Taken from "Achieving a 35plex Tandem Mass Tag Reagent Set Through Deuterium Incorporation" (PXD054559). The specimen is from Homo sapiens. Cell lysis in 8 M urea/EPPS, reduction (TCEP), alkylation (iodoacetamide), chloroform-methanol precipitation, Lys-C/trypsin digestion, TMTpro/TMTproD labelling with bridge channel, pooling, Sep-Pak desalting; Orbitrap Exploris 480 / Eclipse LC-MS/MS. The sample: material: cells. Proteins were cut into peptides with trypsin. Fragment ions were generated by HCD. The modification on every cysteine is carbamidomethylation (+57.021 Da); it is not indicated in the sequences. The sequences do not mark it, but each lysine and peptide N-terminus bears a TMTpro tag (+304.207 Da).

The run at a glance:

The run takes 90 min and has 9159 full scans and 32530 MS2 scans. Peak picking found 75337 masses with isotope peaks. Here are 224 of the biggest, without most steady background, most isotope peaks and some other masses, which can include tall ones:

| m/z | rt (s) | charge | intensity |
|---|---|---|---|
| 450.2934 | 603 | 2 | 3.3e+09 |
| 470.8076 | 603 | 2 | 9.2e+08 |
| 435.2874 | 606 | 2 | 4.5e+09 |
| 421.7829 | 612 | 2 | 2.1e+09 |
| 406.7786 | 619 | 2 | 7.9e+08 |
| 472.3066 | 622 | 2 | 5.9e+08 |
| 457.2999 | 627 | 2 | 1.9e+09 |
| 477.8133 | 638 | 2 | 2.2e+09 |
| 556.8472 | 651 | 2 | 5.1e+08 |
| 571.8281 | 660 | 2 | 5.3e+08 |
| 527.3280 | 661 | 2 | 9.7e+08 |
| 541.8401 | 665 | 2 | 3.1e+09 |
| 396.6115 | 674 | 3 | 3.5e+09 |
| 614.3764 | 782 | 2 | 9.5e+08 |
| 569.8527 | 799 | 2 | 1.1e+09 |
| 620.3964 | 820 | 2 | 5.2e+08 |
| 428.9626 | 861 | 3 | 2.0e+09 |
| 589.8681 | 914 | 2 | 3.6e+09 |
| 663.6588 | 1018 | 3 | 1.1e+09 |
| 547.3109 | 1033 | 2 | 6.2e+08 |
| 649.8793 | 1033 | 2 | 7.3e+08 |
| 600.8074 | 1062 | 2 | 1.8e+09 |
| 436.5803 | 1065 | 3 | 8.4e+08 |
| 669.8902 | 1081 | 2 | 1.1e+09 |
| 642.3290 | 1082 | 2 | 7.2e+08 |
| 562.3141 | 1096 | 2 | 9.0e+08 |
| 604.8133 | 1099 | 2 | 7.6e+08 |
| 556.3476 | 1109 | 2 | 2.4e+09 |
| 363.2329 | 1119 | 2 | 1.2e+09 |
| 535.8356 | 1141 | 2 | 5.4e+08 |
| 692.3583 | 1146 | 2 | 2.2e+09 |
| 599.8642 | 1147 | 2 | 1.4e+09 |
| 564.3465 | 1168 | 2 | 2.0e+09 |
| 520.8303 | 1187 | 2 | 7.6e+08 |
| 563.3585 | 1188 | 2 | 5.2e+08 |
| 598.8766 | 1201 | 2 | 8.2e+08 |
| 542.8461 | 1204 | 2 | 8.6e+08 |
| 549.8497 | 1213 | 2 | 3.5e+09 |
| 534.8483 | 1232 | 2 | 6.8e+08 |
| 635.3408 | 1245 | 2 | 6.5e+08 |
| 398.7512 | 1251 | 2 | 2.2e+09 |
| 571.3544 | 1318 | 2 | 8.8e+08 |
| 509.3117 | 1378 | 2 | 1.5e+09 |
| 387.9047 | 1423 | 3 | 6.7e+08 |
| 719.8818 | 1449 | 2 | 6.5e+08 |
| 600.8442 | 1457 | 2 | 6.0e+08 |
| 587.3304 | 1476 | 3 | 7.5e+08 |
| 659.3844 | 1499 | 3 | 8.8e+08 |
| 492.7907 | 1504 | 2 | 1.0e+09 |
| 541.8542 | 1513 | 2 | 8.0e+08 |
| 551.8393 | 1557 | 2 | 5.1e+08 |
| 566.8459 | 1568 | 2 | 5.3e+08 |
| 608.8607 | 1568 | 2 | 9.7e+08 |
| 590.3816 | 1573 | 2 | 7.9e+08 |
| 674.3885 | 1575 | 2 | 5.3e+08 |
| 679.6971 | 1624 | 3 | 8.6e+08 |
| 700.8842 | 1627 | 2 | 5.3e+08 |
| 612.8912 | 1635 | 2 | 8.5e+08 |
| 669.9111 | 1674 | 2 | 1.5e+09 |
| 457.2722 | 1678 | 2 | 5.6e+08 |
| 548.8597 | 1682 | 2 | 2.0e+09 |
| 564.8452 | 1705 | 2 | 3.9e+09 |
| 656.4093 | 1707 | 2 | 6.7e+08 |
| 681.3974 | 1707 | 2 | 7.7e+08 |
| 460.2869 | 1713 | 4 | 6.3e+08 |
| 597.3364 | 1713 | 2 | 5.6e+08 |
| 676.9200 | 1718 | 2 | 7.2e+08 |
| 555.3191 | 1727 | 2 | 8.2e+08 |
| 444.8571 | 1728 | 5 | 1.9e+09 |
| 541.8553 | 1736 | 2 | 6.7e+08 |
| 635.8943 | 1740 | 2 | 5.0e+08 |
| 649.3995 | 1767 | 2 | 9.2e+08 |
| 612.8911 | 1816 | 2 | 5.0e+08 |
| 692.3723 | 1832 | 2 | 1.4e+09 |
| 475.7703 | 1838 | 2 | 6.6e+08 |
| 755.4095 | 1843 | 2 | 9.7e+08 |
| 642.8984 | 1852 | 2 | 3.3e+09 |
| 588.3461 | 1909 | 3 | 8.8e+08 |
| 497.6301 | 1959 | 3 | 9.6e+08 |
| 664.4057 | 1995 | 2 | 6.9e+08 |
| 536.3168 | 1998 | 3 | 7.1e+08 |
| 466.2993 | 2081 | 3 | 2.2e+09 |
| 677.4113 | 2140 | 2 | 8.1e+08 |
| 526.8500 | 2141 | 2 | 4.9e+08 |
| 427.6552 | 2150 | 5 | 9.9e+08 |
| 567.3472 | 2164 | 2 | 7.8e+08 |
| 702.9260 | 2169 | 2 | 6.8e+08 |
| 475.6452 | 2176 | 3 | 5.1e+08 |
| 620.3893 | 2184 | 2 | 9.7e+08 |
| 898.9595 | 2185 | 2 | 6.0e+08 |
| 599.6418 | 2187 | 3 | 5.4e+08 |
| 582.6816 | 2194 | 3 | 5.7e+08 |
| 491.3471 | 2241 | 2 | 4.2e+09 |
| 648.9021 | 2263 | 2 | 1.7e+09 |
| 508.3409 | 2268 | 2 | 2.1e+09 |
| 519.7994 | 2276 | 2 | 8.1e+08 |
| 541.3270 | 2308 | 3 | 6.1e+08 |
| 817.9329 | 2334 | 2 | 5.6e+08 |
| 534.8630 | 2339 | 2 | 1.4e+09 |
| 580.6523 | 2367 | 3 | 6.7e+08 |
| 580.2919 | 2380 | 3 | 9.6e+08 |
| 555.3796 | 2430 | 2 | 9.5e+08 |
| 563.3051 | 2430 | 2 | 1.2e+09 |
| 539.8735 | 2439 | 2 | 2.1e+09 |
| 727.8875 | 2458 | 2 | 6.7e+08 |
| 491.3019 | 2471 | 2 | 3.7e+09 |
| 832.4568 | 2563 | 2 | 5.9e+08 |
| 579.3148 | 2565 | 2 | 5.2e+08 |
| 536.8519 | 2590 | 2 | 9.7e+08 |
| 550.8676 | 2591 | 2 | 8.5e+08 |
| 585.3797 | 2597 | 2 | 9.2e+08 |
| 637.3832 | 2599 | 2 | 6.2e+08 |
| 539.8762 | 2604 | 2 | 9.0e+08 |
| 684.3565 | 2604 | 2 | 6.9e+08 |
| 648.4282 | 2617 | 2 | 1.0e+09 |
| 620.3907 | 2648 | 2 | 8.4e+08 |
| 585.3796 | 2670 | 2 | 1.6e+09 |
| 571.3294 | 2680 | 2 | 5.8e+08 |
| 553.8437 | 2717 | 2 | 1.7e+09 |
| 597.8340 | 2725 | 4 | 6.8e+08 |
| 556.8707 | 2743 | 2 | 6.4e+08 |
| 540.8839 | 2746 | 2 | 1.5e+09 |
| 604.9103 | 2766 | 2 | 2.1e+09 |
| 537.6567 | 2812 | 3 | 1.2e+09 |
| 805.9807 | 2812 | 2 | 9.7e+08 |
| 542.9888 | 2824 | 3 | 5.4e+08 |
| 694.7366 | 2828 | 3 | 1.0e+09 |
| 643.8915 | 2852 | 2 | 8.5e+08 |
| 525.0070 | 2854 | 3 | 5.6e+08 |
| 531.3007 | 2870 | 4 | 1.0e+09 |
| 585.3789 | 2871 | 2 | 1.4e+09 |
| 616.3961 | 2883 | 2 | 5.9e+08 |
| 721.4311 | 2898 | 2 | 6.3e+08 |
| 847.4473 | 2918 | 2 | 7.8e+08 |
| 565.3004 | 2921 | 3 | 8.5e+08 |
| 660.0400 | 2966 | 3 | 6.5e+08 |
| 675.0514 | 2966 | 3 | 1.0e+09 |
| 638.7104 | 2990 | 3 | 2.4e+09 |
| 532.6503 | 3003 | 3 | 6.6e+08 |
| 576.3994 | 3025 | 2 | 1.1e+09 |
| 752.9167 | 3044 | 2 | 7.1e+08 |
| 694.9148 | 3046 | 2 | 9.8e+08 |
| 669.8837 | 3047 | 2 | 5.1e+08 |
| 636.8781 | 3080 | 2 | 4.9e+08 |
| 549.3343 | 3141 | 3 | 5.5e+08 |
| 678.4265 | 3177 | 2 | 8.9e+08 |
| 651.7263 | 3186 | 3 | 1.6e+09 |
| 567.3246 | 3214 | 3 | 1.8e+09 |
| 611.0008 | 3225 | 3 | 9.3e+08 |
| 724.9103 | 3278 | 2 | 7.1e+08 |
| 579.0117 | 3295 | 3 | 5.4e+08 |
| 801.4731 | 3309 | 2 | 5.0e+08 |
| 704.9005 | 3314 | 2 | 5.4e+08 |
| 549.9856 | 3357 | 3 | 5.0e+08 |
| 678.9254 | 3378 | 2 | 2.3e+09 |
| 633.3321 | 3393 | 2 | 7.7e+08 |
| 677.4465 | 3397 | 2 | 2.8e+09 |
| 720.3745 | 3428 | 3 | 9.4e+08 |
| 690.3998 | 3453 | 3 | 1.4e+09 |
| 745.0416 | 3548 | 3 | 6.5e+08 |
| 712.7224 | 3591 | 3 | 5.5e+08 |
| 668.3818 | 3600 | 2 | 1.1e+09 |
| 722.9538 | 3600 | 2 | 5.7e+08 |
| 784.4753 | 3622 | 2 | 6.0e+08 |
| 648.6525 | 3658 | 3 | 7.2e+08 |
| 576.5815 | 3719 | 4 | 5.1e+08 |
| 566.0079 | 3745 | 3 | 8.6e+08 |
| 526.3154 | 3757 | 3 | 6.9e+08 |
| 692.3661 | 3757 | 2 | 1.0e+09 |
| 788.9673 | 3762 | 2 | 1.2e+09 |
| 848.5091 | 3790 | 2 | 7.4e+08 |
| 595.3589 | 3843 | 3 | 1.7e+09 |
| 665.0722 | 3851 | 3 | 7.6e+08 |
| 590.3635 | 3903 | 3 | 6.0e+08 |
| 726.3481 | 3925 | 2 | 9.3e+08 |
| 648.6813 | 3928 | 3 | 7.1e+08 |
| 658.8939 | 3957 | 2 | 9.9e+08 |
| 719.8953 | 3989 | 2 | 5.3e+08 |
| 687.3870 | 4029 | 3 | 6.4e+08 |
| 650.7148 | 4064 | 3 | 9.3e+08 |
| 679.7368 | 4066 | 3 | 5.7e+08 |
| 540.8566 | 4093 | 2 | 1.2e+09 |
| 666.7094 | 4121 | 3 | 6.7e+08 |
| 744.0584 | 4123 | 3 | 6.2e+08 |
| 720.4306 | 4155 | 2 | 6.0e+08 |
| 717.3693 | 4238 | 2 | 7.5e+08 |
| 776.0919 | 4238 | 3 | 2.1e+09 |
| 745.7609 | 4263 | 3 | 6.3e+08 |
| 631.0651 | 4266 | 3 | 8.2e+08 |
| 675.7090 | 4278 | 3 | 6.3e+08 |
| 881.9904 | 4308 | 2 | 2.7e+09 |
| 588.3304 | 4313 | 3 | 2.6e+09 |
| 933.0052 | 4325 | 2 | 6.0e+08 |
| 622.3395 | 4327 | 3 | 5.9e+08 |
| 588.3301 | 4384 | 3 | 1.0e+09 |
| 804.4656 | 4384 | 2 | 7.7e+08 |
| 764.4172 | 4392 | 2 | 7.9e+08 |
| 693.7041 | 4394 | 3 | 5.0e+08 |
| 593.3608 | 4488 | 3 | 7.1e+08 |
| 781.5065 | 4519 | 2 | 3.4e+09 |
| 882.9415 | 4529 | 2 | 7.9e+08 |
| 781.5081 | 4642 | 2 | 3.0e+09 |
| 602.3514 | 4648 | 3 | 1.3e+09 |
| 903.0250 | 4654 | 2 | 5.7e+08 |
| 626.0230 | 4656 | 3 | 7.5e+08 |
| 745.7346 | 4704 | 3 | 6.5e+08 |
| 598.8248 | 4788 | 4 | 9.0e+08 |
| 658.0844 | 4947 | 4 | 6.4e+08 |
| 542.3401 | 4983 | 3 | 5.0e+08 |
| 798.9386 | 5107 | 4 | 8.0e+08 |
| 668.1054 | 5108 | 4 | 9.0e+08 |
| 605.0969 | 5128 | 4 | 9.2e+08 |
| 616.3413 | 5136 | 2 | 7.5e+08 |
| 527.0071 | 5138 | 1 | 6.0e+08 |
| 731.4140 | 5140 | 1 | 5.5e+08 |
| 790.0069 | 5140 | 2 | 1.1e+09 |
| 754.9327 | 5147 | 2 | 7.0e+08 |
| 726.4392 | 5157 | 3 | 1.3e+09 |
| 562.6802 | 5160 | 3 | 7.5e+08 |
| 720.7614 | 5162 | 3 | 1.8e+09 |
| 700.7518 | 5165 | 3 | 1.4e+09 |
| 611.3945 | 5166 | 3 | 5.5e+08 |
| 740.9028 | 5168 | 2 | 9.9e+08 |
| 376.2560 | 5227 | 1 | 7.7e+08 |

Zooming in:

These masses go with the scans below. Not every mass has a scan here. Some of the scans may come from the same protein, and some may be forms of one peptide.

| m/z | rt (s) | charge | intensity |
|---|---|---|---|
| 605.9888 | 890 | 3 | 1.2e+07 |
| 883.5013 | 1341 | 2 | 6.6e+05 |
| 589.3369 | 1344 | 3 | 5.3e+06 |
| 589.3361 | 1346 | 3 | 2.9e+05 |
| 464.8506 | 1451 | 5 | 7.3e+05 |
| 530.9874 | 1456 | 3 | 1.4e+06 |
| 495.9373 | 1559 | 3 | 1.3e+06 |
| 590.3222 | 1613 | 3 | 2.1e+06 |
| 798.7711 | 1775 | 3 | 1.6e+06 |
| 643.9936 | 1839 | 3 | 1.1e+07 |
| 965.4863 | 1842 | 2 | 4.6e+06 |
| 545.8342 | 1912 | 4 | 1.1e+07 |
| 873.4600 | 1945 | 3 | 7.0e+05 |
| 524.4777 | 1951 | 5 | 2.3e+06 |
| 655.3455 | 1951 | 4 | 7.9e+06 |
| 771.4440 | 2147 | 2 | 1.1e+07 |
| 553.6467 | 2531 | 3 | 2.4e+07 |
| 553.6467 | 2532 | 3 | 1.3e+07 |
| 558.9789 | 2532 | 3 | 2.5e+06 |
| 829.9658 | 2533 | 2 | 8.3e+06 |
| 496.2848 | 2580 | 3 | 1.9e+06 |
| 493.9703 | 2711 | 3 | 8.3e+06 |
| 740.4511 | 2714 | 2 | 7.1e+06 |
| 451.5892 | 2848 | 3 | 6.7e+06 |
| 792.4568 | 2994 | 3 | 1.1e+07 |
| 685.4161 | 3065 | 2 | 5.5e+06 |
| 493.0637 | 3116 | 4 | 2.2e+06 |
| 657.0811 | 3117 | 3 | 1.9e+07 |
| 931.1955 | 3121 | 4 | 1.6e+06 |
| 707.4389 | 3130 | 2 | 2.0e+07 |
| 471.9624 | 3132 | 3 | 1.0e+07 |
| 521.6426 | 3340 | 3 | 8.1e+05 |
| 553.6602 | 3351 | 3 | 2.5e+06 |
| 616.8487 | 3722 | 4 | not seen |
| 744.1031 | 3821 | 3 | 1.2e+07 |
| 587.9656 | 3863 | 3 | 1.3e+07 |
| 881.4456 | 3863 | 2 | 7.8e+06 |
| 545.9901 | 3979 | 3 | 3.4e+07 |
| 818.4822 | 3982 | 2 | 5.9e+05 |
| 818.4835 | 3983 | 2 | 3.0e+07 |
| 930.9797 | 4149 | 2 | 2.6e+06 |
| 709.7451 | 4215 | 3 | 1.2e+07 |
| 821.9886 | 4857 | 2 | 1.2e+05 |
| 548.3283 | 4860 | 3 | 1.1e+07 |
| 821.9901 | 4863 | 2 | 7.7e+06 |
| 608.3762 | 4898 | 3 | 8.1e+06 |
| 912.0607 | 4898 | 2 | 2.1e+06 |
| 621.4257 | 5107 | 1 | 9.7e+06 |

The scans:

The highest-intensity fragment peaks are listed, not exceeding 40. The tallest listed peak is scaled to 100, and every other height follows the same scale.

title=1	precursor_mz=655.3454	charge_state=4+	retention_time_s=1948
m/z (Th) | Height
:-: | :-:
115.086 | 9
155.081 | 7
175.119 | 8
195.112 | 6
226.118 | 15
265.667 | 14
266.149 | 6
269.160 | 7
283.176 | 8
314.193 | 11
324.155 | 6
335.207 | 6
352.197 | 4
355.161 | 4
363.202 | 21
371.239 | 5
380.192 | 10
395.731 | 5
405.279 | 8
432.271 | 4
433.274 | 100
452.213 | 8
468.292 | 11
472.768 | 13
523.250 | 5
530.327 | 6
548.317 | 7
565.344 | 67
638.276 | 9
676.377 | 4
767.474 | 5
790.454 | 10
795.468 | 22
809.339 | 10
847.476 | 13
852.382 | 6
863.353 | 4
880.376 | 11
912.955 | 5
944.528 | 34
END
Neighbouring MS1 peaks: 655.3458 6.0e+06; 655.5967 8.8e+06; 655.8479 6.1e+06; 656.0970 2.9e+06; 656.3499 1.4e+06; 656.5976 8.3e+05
Top hit: QPPPAPPEQADGNAPGPQPPPVR
How sure: 90%
Peak labels: 433.274 b1; 565.344 y5; 944.528 y9; 795.468 b5; 363.202 PPPA internal; 226.118 PQ internal; 472.768 y9²⁺; 847.476 y8; 468.292 y4; 790.454 y7; 380.192 PGPQ internal; 638.276 PPEQAD internal; 452.213 PPEQ internal; 175.119 y1; 283.176 y5²⁺; 405.279 a1; 548.317 y5-NH3; 155.081 PG internal; 324.155 PPE internal; 266.149 PPA internal; 195.112 PP internal; 530.327 b2; 523.250 PPEQA internal; 371.239 y3; 395.731 y7²⁺; 767.474 a5; 676.377 y6-NH3; 355.161 PEQ internal

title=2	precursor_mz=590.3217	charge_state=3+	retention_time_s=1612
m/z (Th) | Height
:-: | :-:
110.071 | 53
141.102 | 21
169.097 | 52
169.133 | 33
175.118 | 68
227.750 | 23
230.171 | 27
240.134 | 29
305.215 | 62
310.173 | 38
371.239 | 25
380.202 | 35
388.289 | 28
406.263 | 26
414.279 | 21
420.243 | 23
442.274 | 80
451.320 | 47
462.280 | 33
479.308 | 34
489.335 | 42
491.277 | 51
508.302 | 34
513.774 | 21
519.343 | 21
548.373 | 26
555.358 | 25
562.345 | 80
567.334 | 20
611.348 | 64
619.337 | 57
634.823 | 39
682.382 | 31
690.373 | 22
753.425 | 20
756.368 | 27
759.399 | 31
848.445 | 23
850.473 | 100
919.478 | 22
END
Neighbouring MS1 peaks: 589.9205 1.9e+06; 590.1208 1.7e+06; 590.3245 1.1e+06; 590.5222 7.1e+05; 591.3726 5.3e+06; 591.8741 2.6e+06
Top hit: DAQASAAPAAPLPER
How sure: 99%
Peak labels: 850.473 y8; 175.118 y1; 611.348 y5; 305.215 cleaved tag; 619.337 b3; 491.277 b2; 759.399 b5-H2O; 682.382 y6; 240.134 AAP internal; 848.445 b6; 420.243 b1; 690.373 b4; 919.478 b7; 753.425 y7

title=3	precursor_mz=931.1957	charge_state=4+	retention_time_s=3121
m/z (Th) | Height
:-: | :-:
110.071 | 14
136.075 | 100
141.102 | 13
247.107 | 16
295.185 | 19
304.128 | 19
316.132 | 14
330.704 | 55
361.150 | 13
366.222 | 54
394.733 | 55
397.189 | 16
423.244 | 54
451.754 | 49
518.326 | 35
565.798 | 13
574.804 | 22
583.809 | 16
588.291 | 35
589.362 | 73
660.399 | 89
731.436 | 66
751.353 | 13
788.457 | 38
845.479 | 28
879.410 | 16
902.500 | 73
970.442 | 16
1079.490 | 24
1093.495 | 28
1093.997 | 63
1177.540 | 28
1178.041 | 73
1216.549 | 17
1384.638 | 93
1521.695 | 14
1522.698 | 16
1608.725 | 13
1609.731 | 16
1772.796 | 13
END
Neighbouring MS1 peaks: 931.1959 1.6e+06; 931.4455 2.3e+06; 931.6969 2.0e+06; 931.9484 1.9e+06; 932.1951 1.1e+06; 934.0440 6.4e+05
Top hit: AAAAAAGGGYTAMPAPMSVYSHPAHAEQYPGGMAR
How sure: 99%
Peak labels: 136.075 immonium Y; 1384.638 y13; 660.399 b5; 1178.041 y22²⁺ iso1; 589.362 b4; 902.500 b9; 731.436 b6; 1093.997 y20²⁺ iso1; 788.457 b7; 518.326 b3; 588.291 y6; 845.479 b8; 1093.495 y20²⁺; 1177.540 y22²⁺; 1079.490 y10; 1216.549 y11; 397.189 MPAP internal; 970.442 y18-H2O²⁺; 1609.731 y15 iso1; 1522.698 y14 iso1; 879.410 y8; 110.071 immonium H; 316.132 PMS internal; 1521.695 y14; 751.353 y7; 1608.725 y15

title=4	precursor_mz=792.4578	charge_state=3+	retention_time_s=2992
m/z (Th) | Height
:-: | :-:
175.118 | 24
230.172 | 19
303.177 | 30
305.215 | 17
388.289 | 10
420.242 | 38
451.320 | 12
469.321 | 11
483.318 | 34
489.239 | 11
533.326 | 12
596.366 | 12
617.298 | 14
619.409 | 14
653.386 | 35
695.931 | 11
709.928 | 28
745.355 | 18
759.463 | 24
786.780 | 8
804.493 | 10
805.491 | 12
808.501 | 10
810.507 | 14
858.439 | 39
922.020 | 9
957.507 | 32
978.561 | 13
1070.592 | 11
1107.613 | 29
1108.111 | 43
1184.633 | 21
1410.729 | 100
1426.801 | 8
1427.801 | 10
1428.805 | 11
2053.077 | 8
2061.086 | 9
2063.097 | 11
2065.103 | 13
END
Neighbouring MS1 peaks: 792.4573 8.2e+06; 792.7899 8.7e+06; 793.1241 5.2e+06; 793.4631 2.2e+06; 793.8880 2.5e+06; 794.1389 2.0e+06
Top hit: DLKPENIVLQQGEQR
How sure: 99%
Peak labels: 1410.729 y12; 858.439 y7; 420.242 b1; 653.386 b6²⁺; 483.318 b3²⁺; 957.507 y8; 303.177 y2; 709.928 b7²⁺; 759.463 b8²⁺; 175.118 y1; 1184.633 y10; 745.355 y6; 305.215 cleaved tag; 617.298 y5; 978.561 y14²⁺; 533.326 b2; 596.366 b5²⁺; 1070.592 y9; 489.239 y4; 922.020 y13²⁺; 786.780 prec-NH3³⁺

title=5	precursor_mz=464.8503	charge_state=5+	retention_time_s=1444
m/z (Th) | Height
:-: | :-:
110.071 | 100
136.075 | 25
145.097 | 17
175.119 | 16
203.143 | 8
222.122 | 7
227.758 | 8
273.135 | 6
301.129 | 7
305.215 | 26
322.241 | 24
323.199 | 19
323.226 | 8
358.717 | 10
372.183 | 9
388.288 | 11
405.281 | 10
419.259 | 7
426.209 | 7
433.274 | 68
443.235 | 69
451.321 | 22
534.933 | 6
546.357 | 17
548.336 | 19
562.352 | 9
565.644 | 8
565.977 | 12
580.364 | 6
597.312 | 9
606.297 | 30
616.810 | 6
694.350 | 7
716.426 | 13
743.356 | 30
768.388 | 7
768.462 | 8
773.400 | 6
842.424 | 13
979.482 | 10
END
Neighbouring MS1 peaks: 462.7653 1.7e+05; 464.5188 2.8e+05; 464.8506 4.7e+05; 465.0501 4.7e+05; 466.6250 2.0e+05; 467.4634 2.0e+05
Top hit: QLTANTGHTIHVHYPGNR
How sure: 99%
Peak labels: 110.071 immonium H; 443.235 y4; 433.274 b1; 606.297 y5; 743.356 y6; 305.215 cleaved tag; 136.075 immonium Y; 546.357 b2; 175.119 y1; 842.424 y7; 405.281 a1; 979.482 y8; 372.183 y6²⁺; 597.312 y10²⁺; 426.209 y4-NH3; 301.129 HY internal; 694.350 y12²⁺; 222.122 y4²⁺; 273.135 HY-CO internal; 534.933 y14³⁺

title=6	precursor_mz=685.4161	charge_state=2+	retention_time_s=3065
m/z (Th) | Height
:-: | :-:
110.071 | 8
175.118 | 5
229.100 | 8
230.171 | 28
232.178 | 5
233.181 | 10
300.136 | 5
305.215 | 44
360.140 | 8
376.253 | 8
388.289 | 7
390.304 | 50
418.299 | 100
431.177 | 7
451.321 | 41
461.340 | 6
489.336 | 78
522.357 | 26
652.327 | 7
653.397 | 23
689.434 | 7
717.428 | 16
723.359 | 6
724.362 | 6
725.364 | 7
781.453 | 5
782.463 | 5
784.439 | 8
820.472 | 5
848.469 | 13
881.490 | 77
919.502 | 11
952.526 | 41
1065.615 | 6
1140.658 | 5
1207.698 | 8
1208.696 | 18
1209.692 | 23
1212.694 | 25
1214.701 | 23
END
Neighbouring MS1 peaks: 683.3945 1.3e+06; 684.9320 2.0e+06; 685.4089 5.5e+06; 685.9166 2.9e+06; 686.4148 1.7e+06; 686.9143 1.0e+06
Top hit: IAPMMAK
How sure: 99%
Peak labels: 418.299 b1; 489.336 b2; 881.490 y5; 390.304 a1; 305.215 cleaved tag; 451.321 y1; 952.526 y6; 522.357 y2; 653.397 y3; 717.428 b4; 848.469 b5; 919.502 b6; 229.100 PM internal; 784.439 y4; 360.140 PMM internal; 689.434 a4; 431.177 APMM internal; 461.340 a2; 820.472 a5; 300.136 APM internal

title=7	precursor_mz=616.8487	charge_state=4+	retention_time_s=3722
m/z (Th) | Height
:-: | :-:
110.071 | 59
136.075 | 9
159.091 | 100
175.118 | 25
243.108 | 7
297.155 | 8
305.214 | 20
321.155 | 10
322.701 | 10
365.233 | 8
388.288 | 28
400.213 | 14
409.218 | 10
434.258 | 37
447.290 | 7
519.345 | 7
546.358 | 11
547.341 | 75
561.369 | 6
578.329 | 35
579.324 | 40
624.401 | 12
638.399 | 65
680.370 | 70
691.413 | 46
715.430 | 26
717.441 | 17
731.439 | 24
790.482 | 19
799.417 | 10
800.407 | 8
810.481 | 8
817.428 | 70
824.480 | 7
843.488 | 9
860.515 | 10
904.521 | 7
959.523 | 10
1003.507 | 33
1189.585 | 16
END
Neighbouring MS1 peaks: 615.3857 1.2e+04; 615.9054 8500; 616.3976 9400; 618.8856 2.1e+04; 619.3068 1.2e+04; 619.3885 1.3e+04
Top hit: ELPAQKWWHTGALYR
How sure: 99%
Peak labels: 159.091 immonium W; 547.341 b2; 817.428 y7; 680.370 y6; 638.399 b6²⁺; 110.071 immonium H; 579.324 y5; 434.258 b1; 1003.507 y8; 715.430 b4; 175.118 y1; 731.439 b7²⁺; 305.214 cleaved tag; 1189.585 y9; 400.213 y7-H2O²⁺; 409.218 y7²⁺; 799.417 y7-H2O; 959.523 y13²⁺; 321.155 y2-NH3; 843.488 b5; 136.075 immonium Y; 297.155 PAQ internal; 800.407 y7-NH3; 519.345 a2; 824.480 b8²⁺; 561.369 QK internal

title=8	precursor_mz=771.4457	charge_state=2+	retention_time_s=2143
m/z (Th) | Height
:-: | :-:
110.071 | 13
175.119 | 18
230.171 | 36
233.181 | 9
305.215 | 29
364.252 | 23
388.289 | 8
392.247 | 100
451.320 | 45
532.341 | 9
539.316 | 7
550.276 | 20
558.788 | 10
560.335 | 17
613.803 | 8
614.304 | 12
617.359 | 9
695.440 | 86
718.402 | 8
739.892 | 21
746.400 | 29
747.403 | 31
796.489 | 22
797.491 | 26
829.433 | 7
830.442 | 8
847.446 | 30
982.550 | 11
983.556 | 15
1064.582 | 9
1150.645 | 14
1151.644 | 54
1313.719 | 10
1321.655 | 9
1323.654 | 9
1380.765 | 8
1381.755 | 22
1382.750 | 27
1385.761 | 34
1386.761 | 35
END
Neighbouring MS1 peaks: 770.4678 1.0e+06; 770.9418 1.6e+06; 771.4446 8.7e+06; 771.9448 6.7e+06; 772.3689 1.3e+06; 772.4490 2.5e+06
Top hit: SPAGETPFK
How sure: 99%
Peak labels: 392.247 b1; 695.440 y3; 451.320 y1; 847.446 b6; 305.215 cleaved tag; 746.400 b5; 364.252 a1; 796.489 y4; 560.335 b3; 1150.645 y8; 982.550 y6; 617.359 b4; 532.341 a3; 718.402 a5; 830.442 b6-H2O iso1; 829.433 b6-H2O

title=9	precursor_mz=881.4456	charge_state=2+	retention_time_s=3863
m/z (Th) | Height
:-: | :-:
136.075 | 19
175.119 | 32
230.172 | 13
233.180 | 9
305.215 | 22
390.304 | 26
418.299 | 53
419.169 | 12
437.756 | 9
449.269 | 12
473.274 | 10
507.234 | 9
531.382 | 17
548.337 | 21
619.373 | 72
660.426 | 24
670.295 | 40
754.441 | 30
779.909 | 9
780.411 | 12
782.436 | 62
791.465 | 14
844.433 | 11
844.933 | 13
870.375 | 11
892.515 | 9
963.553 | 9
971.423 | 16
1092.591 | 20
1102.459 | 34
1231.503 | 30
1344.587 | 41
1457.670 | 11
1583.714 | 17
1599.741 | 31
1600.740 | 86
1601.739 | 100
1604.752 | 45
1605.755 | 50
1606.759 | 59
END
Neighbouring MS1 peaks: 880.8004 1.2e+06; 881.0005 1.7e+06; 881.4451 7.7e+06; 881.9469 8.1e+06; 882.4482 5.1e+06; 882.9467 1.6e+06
Top hit: LIEMTAEYACTR
How sure: 99%
Peak labels: 418.299 b1; 1344.587 y11; 670.295 y5; 1102.459 y9; 175.119 y1; 1231.503 y10; 390.304 a1; 660.426 b3; 305.215 cleaved tag; 1092.591 b7; 136.075 immonium Y; 531.382 b2; 971.423 y8; 791.465 b4; 419.169 y3-NH3; 870.375 y7; 507.234 y4; 963.553 b6; 892.515 b5

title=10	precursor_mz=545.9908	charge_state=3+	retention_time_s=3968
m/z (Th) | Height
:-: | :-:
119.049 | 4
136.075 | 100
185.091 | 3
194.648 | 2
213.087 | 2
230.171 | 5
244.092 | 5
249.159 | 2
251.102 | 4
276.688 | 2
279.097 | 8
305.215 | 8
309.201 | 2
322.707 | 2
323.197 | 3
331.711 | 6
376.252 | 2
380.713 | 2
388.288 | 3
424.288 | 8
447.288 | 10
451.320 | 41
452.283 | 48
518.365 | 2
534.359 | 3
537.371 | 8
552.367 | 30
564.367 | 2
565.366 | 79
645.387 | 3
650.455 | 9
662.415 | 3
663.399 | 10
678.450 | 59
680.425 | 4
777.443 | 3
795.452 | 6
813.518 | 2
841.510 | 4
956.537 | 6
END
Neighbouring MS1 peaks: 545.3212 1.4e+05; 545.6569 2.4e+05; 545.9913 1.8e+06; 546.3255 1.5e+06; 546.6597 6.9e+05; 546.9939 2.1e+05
Top hit: FLLYDQTK
How sure: 99%
Peak labels: 136.075 immonium Y; 565.366 b2; 678.450 b3; 452.283 b1; 451.320 y1; 552.367 y2; 663.399 y3-NH3; 650.455 a3; 537.371 a2; 424.288 a1; 305.215 cleaved tag; 279.097 YD internal; 956.537 b5; 795.452 y4; 331.711 y3-H2O²⁺; 244.092 DQ internal; 251.102 YD-CO internal; 841.510 b4; 680.425 y3; 777.443 y4-H2O; 662.415 y3-H2O; 534.359 y2-H2O; 813.518 a4; 276.688 y2²⁺

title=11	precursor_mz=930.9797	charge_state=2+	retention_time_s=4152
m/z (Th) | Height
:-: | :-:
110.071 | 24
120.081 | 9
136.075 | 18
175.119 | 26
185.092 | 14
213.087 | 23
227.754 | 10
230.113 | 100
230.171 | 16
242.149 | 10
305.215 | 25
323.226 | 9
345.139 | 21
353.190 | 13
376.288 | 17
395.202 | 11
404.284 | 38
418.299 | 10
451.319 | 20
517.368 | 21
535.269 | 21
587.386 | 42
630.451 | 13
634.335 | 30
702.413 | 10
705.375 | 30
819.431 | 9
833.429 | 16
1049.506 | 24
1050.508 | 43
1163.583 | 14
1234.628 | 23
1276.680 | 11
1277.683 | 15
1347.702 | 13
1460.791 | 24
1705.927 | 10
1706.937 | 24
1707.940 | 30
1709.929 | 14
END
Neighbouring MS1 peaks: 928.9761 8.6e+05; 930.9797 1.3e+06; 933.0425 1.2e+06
Top hit: DDVAQTDLLQIDPN
How sure: 99%
Peak labels: 230.113 y2; 705.375 b4; 634.335 b3; 305.215 cleaved tag; 1049.506 b7; 213.087 y2-NH3; 535.269 b2; 345.139 y3; 833.429 b5

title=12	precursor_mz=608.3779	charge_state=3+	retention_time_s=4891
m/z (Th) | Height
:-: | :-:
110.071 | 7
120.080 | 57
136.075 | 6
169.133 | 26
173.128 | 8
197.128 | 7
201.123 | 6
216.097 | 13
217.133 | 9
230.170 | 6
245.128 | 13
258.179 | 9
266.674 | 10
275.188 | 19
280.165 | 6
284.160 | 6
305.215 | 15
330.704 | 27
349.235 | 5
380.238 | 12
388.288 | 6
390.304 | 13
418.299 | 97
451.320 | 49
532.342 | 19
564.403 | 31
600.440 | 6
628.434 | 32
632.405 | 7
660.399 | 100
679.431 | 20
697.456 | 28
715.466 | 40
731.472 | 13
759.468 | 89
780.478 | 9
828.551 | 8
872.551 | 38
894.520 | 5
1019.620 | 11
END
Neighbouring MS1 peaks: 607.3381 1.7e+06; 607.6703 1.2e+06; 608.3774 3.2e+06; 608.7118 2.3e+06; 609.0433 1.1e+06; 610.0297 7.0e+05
Top hit: LPISLTNTDLK
How sure: 99%
Peak labels: 418.299 b1; 451.320 y1; 715.466 b4; 628.434 b3; 564.403 y2; 697.456 b4-H2O; 679.431 y3; 305.215 cleaved tag; 390.304 a1; 780.478 y4; 828.551 b5; 600.440 a3; 894.520 y5

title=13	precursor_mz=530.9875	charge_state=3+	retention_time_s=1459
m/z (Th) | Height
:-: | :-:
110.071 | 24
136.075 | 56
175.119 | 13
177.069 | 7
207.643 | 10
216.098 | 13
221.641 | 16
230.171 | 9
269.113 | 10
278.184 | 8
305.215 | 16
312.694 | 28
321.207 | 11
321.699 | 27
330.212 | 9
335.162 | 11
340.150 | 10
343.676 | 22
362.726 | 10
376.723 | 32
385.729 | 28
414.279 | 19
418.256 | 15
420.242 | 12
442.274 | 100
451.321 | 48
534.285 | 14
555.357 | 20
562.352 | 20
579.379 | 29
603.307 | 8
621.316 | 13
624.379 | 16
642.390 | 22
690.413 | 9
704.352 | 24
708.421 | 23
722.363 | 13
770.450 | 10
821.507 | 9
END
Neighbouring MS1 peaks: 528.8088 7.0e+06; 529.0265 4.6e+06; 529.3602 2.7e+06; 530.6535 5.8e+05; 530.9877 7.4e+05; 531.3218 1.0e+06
Top hit: HISQLEQK
How sure: 99%
Peak labels: 442.274 b1; 451.321 y1; 376.723 b4-H2O²⁺; 579.379 y2; 385.729 b4²⁺; 312.694 b3-H2O²⁺; 321.699 b3²⁺; 110.071 immonium H; 708.421 y3; 642.390 b3; 555.357 b2; 562.352 y2-NH3; 414.279 a1; 305.215 cleaved tag; 624.379 b3-H2O; 221.641 b1²⁺; 216.098 SQ internal; 770.450 b4; 821.507 y4; 690.413 y3-H2O; 278.184 b2²⁺

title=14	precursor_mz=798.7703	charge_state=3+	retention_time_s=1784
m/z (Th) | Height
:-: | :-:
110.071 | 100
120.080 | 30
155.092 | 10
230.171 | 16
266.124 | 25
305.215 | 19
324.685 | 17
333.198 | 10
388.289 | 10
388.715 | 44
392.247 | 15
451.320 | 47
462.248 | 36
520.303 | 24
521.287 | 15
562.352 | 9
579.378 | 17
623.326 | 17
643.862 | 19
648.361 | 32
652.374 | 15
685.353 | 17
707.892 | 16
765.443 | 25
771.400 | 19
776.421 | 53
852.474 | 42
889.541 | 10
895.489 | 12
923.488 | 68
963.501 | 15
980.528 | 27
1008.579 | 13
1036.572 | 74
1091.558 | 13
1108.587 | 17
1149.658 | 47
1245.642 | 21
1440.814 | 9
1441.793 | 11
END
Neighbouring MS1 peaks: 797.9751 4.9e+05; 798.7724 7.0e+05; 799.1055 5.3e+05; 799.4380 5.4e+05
Top hit: SQQQFLIHQQSGEQK
How sure: 99%
Peak labels: 110.071 immonium H; 1036.572 b6; 923.488 b5; 776.421 b4; 451.320 y1; 1149.658 b7; 852.474 y5; 648.361 b3; 120.080 immonium F; 980.528 y6; 765.443 y4; 266.124 HQ internal; 520.303 b2; 1245.642 y8; 643.862 b8²⁺; 305.215 cleaved tag; 1108.587 y7; 579.378 y2; 623.326 y8²⁺; 707.892 b9²⁺; 392.247 b1; 963.501 y6-NH3; 1008.579 a6; 1091.558 y7-NH3; 895.489 a5; 562.352 y2-NH3

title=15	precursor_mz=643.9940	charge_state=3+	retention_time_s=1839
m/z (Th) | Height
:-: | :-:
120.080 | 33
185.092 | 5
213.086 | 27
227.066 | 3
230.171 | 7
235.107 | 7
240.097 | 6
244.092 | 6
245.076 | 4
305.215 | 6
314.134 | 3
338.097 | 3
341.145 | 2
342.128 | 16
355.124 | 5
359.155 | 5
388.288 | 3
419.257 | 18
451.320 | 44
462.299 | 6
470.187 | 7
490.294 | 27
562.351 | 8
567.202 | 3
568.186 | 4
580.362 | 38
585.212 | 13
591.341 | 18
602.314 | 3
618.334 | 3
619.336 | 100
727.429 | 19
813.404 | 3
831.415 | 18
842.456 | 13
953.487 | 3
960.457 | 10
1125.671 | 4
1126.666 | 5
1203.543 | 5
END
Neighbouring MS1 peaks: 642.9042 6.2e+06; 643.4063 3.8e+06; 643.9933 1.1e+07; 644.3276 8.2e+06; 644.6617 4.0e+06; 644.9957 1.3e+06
Top hit: NAEPDEQDFEK
How sure: 99%
Peak labels: 619.336 b3; 451.320 y1; 580.362 y2; 120.080 immonium F; 490.294 b2; 213.086 PD internal; 727.429 y3; 419.257 b1; 591.341 a3; 831.415 b5; 342.128 EPD internal; 842.456 y4; 585.212 PDEQD internal; 960.457 b6; 562.351 y2-H2O; 470.187 PDEQ internal; 462.299 a2; 305.215 cleaved tag; 244.092 QD internal; 185.092 PD-CO internal; 1203.543 b8; 245.076 DE internal; 227.066 DE-H2O internal; 813.404 b5-H2O; 602.314 b3-NH3; 953.487 y5-NH3

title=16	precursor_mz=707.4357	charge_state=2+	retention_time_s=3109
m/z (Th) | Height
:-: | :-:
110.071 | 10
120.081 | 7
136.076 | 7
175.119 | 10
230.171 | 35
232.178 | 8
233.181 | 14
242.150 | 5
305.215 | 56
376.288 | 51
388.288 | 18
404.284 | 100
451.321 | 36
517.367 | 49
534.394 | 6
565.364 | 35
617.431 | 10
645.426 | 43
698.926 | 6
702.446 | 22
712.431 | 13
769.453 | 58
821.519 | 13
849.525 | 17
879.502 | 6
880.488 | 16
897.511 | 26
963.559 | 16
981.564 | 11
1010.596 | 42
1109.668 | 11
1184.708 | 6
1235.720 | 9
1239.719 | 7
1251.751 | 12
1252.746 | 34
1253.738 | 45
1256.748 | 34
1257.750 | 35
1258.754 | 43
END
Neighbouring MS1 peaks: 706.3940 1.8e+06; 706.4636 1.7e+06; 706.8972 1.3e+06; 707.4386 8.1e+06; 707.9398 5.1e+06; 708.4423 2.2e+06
Top hit: VLQGFNK
How sure: 99%
Peak labels: 404.284 b1; 769.453 y4; 305.215 cleaved tag; 376.288 a1; 517.367 b2; 645.426 b3; 1010.596 y6; 451.321 y1; 565.364 y2; 897.511 y5; 702.446 b4; 963.559 b6; 880.488 y5-NH3; 712.431 y3; 617.431 a3; 120.081 immonium F; 698.926 prec-NH3²⁺; 242.150 LQ internal

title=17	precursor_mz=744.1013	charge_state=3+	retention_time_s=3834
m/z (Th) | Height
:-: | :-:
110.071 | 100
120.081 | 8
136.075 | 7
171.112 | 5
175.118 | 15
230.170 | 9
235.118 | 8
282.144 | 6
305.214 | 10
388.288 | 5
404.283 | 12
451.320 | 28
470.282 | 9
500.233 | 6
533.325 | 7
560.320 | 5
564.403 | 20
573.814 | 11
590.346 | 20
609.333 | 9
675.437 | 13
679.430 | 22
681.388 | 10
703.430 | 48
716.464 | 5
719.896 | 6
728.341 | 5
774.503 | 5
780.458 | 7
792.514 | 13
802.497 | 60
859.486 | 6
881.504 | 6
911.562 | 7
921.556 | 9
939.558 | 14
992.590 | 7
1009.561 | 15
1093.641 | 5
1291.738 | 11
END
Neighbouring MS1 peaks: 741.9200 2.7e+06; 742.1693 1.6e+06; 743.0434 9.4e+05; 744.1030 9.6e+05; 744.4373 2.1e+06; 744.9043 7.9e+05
Top hit: VEGIVHPTTAEIDLK
How sure: 99%
Peak labels: 110.071 immonium H; 802.497 b5; 703.430 b4; 451.320 y1; 679.430 y3; 564.403 y2; 590.346 b3; 939.558 b6; 792.514 y4; 675.437 a4; 404.283 b1; 1291.738 y9; 305.214 cleaved tag; 470.282 b6²⁺; 921.556 y5; 235.118 HP internal; 533.325 b2; 992.590 y6; 911.562 a6; 500.233 PTTAE internal; 719.896 b11²⁺; 1093.641 y7; 171.112 GI internal; 774.503 y4-H2O

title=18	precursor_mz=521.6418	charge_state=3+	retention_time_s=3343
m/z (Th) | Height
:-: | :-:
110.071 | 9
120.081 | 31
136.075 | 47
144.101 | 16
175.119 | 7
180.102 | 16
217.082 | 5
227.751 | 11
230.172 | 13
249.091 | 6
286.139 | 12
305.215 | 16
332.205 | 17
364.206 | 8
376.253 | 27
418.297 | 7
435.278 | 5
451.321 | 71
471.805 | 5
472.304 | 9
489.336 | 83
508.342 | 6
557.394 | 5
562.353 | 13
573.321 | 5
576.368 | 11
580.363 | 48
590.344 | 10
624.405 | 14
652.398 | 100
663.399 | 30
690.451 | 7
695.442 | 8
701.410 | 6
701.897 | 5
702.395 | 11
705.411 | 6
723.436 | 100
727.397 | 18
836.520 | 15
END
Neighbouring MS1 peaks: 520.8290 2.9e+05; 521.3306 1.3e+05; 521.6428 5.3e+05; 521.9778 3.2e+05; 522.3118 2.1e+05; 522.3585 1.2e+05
Top hit: ALYALM(ox)EK
How sure: 99%
Peak labels: 723.436 b4; 652.398 b3; 489.336 b2; 451.321 y1; 580.363 y2; 136.075 immonium Y; 663.399 y3-CH4SO; 376.253 b1; 727.397 y3; 332.205 y3-CH4SO²⁺; 305.215 cleaved tag; 836.520 b5; 624.405 a3; 562.353 y2-H2O; 364.206 y3²⁺; 695.442 a4

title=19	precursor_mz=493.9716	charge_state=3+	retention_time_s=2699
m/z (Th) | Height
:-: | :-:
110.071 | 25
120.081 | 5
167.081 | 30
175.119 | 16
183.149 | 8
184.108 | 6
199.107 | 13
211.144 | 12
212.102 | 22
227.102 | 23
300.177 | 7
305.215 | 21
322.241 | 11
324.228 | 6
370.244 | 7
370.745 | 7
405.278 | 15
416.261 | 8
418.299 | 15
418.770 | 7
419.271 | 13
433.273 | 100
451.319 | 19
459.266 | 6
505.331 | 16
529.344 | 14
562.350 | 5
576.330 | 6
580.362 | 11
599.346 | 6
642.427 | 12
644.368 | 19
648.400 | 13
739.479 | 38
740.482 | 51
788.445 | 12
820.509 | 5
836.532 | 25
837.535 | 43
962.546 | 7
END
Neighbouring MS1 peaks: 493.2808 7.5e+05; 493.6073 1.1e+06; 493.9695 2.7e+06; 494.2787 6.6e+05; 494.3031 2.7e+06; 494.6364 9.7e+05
Top hit: QPNPPLILQR
How sure: 99%
Peak labels: 433.273 b1; 739.479 y6; 836.532 y7; 305.215 cleaved tag; 644.368 b3; 175.119 y1; 405.278 a1; 529.344 y4; 642.427 y5; 416.261 y3; 418.770 y7²⁺; 370.244 y6²⁺; 324.228 PLI internal

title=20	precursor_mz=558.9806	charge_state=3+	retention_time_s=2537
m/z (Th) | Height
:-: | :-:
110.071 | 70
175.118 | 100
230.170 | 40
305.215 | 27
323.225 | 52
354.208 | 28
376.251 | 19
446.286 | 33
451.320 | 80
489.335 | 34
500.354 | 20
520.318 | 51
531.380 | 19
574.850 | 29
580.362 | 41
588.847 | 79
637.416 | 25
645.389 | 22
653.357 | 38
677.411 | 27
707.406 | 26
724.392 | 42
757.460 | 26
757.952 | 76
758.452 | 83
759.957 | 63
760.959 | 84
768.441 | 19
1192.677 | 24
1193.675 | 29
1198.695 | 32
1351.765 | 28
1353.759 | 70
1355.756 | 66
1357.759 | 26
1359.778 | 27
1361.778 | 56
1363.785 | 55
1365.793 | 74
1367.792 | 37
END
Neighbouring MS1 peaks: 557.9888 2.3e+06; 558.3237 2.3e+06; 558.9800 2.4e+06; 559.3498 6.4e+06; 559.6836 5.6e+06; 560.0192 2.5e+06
Top hit: ALAM(ox)AESTEK
How sure: 90%
Peak labels: 451.320 y1; 580.362 y2; 489.335 b2; 305.215 cleaved tag; 707.406 b4; 768.441 y4; 376.251 b1

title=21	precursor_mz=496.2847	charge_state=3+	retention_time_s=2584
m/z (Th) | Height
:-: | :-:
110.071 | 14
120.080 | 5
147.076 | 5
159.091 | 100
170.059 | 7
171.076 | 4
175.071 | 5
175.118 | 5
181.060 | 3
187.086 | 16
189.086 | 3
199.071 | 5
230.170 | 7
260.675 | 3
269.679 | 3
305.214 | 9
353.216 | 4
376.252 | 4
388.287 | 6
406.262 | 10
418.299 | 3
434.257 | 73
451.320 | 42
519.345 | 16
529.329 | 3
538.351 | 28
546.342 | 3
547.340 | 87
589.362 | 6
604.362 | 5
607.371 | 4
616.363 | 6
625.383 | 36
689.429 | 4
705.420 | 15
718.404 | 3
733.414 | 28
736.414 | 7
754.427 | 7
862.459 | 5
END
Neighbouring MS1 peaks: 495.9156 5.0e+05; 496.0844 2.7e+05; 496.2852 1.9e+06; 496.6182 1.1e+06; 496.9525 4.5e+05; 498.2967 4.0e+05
Top hit: ELWESSK
How sure: 98%
Peak labels: 159.091 immonium W; 547.340 b2; 434.257 b1; 451.320 y1; 625.383 y3; 538.351 y2; 733.414 b3; 519.345 a2; 705.420 a3; 406.262 a1; 305.214 cleaved tag; 754.427 y4; 736.414 y4-H2O; 862.459 b4; 147.076 SS-CO internal; 175.071 SS internal; 607.371 y3-H2O; 269.679 y2²⁺; 529.329 b2-H2O; 260.675 y2-H2O²⁺

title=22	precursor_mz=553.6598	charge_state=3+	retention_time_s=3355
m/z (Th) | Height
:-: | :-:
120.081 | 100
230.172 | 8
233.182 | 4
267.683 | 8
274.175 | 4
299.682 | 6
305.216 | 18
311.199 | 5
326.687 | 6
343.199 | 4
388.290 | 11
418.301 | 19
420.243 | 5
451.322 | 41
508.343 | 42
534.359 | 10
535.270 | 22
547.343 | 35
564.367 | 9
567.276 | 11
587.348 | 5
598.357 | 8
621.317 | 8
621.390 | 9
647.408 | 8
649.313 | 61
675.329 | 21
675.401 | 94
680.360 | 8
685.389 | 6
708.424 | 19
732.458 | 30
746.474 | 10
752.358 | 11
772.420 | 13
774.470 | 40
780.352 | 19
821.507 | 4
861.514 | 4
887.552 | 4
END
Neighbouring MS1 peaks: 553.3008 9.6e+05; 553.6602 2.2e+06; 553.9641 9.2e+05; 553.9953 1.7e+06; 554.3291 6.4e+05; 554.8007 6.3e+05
Top hit: LEQVLSSM(ox)K
How sure: 99%
Peak labels: 675.401 b3; 451.322 y1; 774.470 b4; 547.343 b2; 708.424 y4-CH4SO; 418.301 b1; 305.216 cleaved tag; 772.420 y4; 746.474 a4; 534.359 y2-CH4SO; 621.390 y3-CH4SO; 598.357 y2; 267.683 y2-CH4SO²⁺; 647.408 a3; 685.389 y3; 299.682 y2²⁺; 311.199 y3-CH4SO²⁺; 821.507 y5-CH4SO; 887.552 b5; 343.199 y3²⁺

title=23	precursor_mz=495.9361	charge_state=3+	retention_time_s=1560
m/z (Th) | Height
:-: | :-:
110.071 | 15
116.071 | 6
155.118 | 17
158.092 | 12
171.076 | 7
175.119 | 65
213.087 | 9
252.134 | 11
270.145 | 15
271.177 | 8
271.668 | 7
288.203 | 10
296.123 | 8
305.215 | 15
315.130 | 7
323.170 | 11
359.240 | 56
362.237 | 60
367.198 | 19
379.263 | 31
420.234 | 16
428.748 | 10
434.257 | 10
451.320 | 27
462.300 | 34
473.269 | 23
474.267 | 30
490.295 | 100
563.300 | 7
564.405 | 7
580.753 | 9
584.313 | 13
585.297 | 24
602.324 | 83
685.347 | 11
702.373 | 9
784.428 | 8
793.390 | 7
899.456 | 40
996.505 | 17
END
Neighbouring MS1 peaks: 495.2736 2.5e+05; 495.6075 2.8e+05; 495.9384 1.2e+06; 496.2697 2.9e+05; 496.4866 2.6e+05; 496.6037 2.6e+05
Top hit: GQPDT(-h2o)VQDALR
How sure: 90%
Peak labels: 490.295 b2; 602.324 y5; 175.119 y1; 362.237 b1; 359.240 y3; 899.456 y8; 462.300 a2; 474.267 y4; 585.297 y5-NH3; 473.269 b2-NH3; 996.505 y9; 305.215 cleaved tag; 584.313 y5-H2O; 158.092 y1-NH3; 685.347 b4-NH3; 288.203 y2; 213.087 PD internal; 702.373 b4; 296.123 PDT(-h2o) internal; 784.428 y7; 271.177 y2-NH3; 315.130 QDA internal

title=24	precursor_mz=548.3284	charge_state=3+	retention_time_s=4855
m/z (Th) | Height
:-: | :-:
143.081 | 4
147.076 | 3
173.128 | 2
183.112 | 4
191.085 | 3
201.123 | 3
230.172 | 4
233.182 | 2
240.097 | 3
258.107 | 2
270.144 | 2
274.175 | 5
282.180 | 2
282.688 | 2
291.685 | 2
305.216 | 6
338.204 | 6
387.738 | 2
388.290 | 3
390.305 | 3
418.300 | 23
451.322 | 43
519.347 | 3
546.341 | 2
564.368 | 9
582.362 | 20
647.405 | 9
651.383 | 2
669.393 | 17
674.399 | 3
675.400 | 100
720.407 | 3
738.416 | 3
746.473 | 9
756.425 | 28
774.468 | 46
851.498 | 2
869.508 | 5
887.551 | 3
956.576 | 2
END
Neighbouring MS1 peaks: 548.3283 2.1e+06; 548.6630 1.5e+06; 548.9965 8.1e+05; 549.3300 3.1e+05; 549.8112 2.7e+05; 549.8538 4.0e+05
Against scan 22, this peptide measures about 15.99 Da lighter. The peaks in common include that scan's b1, b3, b4, b5 and y1. Moved by the same mass, divided by the ion's charge: scan 22's y2 to 582.362, y2²⁺ to 291.685, y3 to 669.393, y4 to 756.425.
Top hit: LEQVLSSMK
How sure: 99%
Peak labels: 675.400 b3; 774.468 b4; 451.322 y1; 756.425 y4; 418.300 b1; 582.362 y2; 669.393 y3; 647.405 a3; 746.473 a4; 305.216 cleaved tag; 869.508 y5; 183.112 LS-H2O internal; 390.305 a1; 887.551 b5; 738.416 y4-H2O; 201.123 LS internal; 240.097 EQ-H2O internal; 519.347 a2; 258.107 EQ internal; 291.685 y2²⁺; 651.383 y3-H2O; 956.576 b6-H2O; 851.498 y5-H2O; 173.128 LS-CO internal

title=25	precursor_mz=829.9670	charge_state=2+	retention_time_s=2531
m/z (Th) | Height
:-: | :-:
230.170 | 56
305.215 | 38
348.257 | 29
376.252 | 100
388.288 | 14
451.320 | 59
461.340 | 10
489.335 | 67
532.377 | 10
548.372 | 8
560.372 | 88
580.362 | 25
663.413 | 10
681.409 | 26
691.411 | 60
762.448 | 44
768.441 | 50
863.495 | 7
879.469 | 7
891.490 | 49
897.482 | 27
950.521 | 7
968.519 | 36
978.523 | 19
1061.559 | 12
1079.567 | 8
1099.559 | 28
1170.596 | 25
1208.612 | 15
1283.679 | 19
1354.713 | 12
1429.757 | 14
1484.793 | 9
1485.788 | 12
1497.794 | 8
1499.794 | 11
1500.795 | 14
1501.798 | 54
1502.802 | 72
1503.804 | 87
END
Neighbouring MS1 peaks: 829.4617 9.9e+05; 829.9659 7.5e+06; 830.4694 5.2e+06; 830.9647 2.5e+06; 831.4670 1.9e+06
Relative to scan 20, this peptide measures about 16.00 Da lighter. The peaks in common include that scan's b1, b2, y1, y2 and y4. Moved by the same mass: scan 20's b4 to 691.411.
Top hit: ALAMAESTEK
How sure: 99%
Peak labels: 376.252 b1; 560.372 b3; 489.335 b2; 691.411 b4; 451.320 y1; 768.441 y4; 891.490 b6; 762.448 b5; 305.215 cleaved tag; 968.519 y6; 348.257 a1; 1099.559 y7; 897.482 y5; 681.409 y3; 1170.596 y8; 580.362 y2; 978.523 b7; 1283.679 y9; 1208.612 b9; 1061.559 b8-H2O; 461.340 a2; 532.377 a3; 663.413 a4; 1079.567 b8; 863.495 a6; 950.521 a7; 879.469 y5-H2O

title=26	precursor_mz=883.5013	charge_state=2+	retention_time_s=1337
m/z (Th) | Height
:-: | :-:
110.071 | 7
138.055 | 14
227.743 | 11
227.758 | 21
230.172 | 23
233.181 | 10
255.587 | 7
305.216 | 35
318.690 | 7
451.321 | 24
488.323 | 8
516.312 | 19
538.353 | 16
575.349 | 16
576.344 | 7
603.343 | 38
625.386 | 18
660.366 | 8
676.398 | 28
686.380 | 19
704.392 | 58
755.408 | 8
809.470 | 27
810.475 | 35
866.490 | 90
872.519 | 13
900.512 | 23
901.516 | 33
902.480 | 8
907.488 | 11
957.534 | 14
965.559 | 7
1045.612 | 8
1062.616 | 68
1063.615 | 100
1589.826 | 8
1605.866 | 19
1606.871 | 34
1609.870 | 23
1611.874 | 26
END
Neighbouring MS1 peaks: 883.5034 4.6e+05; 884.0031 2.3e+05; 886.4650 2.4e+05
Top hit: PNSTPVGPSSSK
How sure: 99%
Peak labels: 866.490 y6; 1062.616 y8; 704.392 b4; 603.343 b3; 305.216 cleaved tag; 676.398 a4; 809.470 y5; 451.321 y1; 900.512 b6; 516.312 b2; 686.380 b4-H2O; 625.386 y3; 538.353 y2; 575.349 a3; 957.534 b7; 872.519 a6; 965.559 y7

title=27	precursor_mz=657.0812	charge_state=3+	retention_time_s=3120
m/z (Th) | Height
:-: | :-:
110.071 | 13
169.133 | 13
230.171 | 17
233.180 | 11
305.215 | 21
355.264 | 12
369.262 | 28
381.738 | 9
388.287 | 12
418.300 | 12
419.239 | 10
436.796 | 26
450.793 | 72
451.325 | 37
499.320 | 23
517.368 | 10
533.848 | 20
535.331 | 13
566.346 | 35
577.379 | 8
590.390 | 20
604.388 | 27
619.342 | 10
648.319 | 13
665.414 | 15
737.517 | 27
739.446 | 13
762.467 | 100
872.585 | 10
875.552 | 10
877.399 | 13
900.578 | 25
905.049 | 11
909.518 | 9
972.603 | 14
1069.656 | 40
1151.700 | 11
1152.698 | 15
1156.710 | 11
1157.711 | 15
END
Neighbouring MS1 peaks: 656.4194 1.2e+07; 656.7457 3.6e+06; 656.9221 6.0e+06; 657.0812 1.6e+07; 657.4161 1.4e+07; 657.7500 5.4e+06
Top hit: KYPPLPVDK
How sure: 99%
Peak labels: 762.467 y4; 450.793 b2²⁺; 1069.656 y7; 566.346 y2; 369.262 b1²⁺; 604.388 b5²⁺; 737.517 b1; 900.578 b2; 499.320 b3²⁺; 305.215 cleaved tag; 665.414 y3; 972.603 y6; 535.331 y7²⁺; 875.552 y5; 619.342 PPLPVD internal; 872.585 a2; 381.738 y4²⁺

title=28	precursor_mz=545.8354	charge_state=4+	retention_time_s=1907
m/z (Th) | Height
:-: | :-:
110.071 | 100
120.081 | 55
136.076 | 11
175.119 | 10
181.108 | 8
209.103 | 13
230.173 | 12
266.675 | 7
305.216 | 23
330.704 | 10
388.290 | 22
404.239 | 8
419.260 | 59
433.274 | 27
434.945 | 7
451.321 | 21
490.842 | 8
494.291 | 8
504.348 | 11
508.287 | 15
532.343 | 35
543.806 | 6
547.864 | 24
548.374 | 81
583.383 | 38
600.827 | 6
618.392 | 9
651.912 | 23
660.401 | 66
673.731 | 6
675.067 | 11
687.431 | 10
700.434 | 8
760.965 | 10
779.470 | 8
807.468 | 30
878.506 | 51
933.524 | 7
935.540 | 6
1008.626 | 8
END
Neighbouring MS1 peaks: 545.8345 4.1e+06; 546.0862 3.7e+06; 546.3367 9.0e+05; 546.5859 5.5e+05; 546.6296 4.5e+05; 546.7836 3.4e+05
Top hit: NIQFAHANKPK
How sure: 99%
Peak labels: 110.071 immonium H; 548.374 y2; 660.401 b3; 419.260 b1; 120.081 immonium F; 878.506 b5; 583.383 y5²⁺; 532.343 b2; 807.468 b4; 547.864 y4²⁺; 651.912 y6²⁺; 305.216 cleaved tag; 451.321 y1; 508.287 b6²⁺; 209.103 AH internal; 504.348 a2; 687.431 y7²⁺; 760.965 y8²⁺; 618.392 ANK internal; 490.842 y3²⁺; 181.108 AH-CO internal; 779.470 a4; 434.945 y6³⁺; 600.827 b8²⁺; 543.806 b7²⁺

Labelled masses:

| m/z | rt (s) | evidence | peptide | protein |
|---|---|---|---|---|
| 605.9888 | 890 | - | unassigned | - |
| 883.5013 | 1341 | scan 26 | PNSTPVGPSSSK | CEP85 |
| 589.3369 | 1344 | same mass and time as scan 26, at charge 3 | PNSTPVGPSSSK | CEP85 |
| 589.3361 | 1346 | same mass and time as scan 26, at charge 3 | PNSTPVGPSSSK | CEP85 |
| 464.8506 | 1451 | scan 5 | QLTANTGHTIHVHYPGNR | HUWE1 |
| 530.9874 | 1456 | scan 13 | HISQLEQK | CEP85 |
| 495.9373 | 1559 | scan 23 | GQPDT(-h2o)VQDALR | PTPN23 |
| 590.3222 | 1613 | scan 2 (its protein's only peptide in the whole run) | DAQASAAPAAPLPER | SLC29A1 (rests on one peptide) |
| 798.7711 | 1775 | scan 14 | SQQQFLIHQQSGEQK | ANKRD50 |
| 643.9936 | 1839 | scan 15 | NAEPDEQDFEK | ELOA |
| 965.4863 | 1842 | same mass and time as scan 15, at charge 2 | NAEPDEQDFEK | ELOA |
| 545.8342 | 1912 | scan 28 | NIQFAHANKPK | ELOA |
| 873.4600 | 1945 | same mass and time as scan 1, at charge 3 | QPPPAPPEQADGNAPGPQPPPVR | FOXC1 |
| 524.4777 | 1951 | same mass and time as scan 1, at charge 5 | QPPPAPPEQADGNAPGPQPPPVR | FOXC1 |
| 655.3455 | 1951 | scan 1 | QPPPAPPEQADGNAPGPQPPPVR | FOXC1 |
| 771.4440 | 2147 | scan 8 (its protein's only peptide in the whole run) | SPAGETPFK | POGLUT3 (rests on one peptide) |
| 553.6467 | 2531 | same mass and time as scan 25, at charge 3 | ALAMAESTEK | HUWE1 |
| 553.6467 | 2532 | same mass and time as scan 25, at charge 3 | ALAMAESTEK | HUWE1 |
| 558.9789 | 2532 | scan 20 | ALAM(ox)AESTEK | HUWE1 |
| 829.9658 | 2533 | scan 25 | ALAMAESTEK | HUWE1 |
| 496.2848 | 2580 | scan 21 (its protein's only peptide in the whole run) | ELWESSK | MTRFR (rests on one peptide) |
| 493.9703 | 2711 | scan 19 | QPNPPLILQR | HUWE1 |
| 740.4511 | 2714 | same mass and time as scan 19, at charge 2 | QPNPPLILQR | HUWE1 |
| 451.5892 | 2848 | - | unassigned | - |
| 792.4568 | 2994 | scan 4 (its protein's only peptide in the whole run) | DLKPENIVLQQGEQR | IKBKB (rests on one peptide) |
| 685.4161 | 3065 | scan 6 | IAPMMAK | ELOA |
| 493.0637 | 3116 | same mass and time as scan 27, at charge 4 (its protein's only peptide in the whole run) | KYPPLPVDK | PTPRA (rests on one peptide) |
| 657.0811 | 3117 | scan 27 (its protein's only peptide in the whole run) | KYPPLPVDK | PTPRA (rests on one peptide) |
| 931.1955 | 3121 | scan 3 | AAAAAAGGGYTAMPAPMSVYSHPAHAEQYPGGMAR | FOXC1 |
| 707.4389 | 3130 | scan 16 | VLQGFNK | GOPC |
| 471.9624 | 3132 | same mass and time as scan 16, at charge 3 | VLQGFNK | GOPC |
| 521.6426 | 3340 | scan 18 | ALYALM(ox)EK | OTUD7B |
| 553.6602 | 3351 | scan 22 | LEQVLSSM(ox)K | IDH3B |
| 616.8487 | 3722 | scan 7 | ELPAQKWWHTGALYR | SLC3A2 |
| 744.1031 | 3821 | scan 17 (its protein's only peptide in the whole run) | VEGIVHPTTAEIDLK | MACROH2A2 (rests on one peptide) |
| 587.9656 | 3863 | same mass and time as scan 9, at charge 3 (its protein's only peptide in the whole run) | LIEMTAEYACTR | ACAD9 (rests on one peptide) |
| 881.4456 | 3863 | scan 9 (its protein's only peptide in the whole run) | LIEMTAEYACTR | ACAD9 (rests on one peptide) |
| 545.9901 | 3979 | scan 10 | FLLYDQTK | POLDIP2 |
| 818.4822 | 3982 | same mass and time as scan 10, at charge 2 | FLLYDQTK | POLDIP2 |
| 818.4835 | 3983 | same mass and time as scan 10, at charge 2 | FLLYDQTK | POLDIP2 |
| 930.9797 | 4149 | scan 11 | DDVAQTDLLQIDPN | SLC3A2 |
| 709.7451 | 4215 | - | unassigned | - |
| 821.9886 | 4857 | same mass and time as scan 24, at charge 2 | LEQVLSSMK | IDH3B |
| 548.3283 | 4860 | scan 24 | LEQVLSSMK | IDH3B |
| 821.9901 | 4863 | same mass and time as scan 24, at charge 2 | LEQVLSSMK | IDH3B |
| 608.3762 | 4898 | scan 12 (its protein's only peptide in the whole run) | LPISLTNTDLK | MED16 (rests on one peptide) |
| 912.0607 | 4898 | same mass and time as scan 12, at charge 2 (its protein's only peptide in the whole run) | LPISLTNTDLK | MED16 (rests on one peptide) |
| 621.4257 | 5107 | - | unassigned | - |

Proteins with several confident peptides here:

- Scans 1 and 3: 2 peptides of Forkhead box protein C1 (FOXC1, Q12948). These scans cover residues 28-62 and 200-222 of its 553 residues.
- Scans 5, 19, 20 and 25: 3 peptides of E3 ubiquitin-protein ligase HUWE1 (HUWE1, Q7Z6Z7). These scans cover residues 2163-2172 and 2552-2579 of its 4374 residues.
- Scans 6, 15 and 28: 3 peptides of Elongin-A (ELOA, Q14241). These scans cover residues 81-91, 647-657 and 754-760 of its 772 residues.
- Scans 7 and 11: 2 peptides of Amino acid transporter heavy chain SLC3A2 (SLC3A2, P08195). These scans cover residues 212-226 and 270-283 of its 630 residues.
- Scans 13 and 26: 2 peptides of Centrosomal protein of 85 kDa (CEP85, Q6P2H3). These scans cover residues 106-117 and 350-357 of its 762 residues.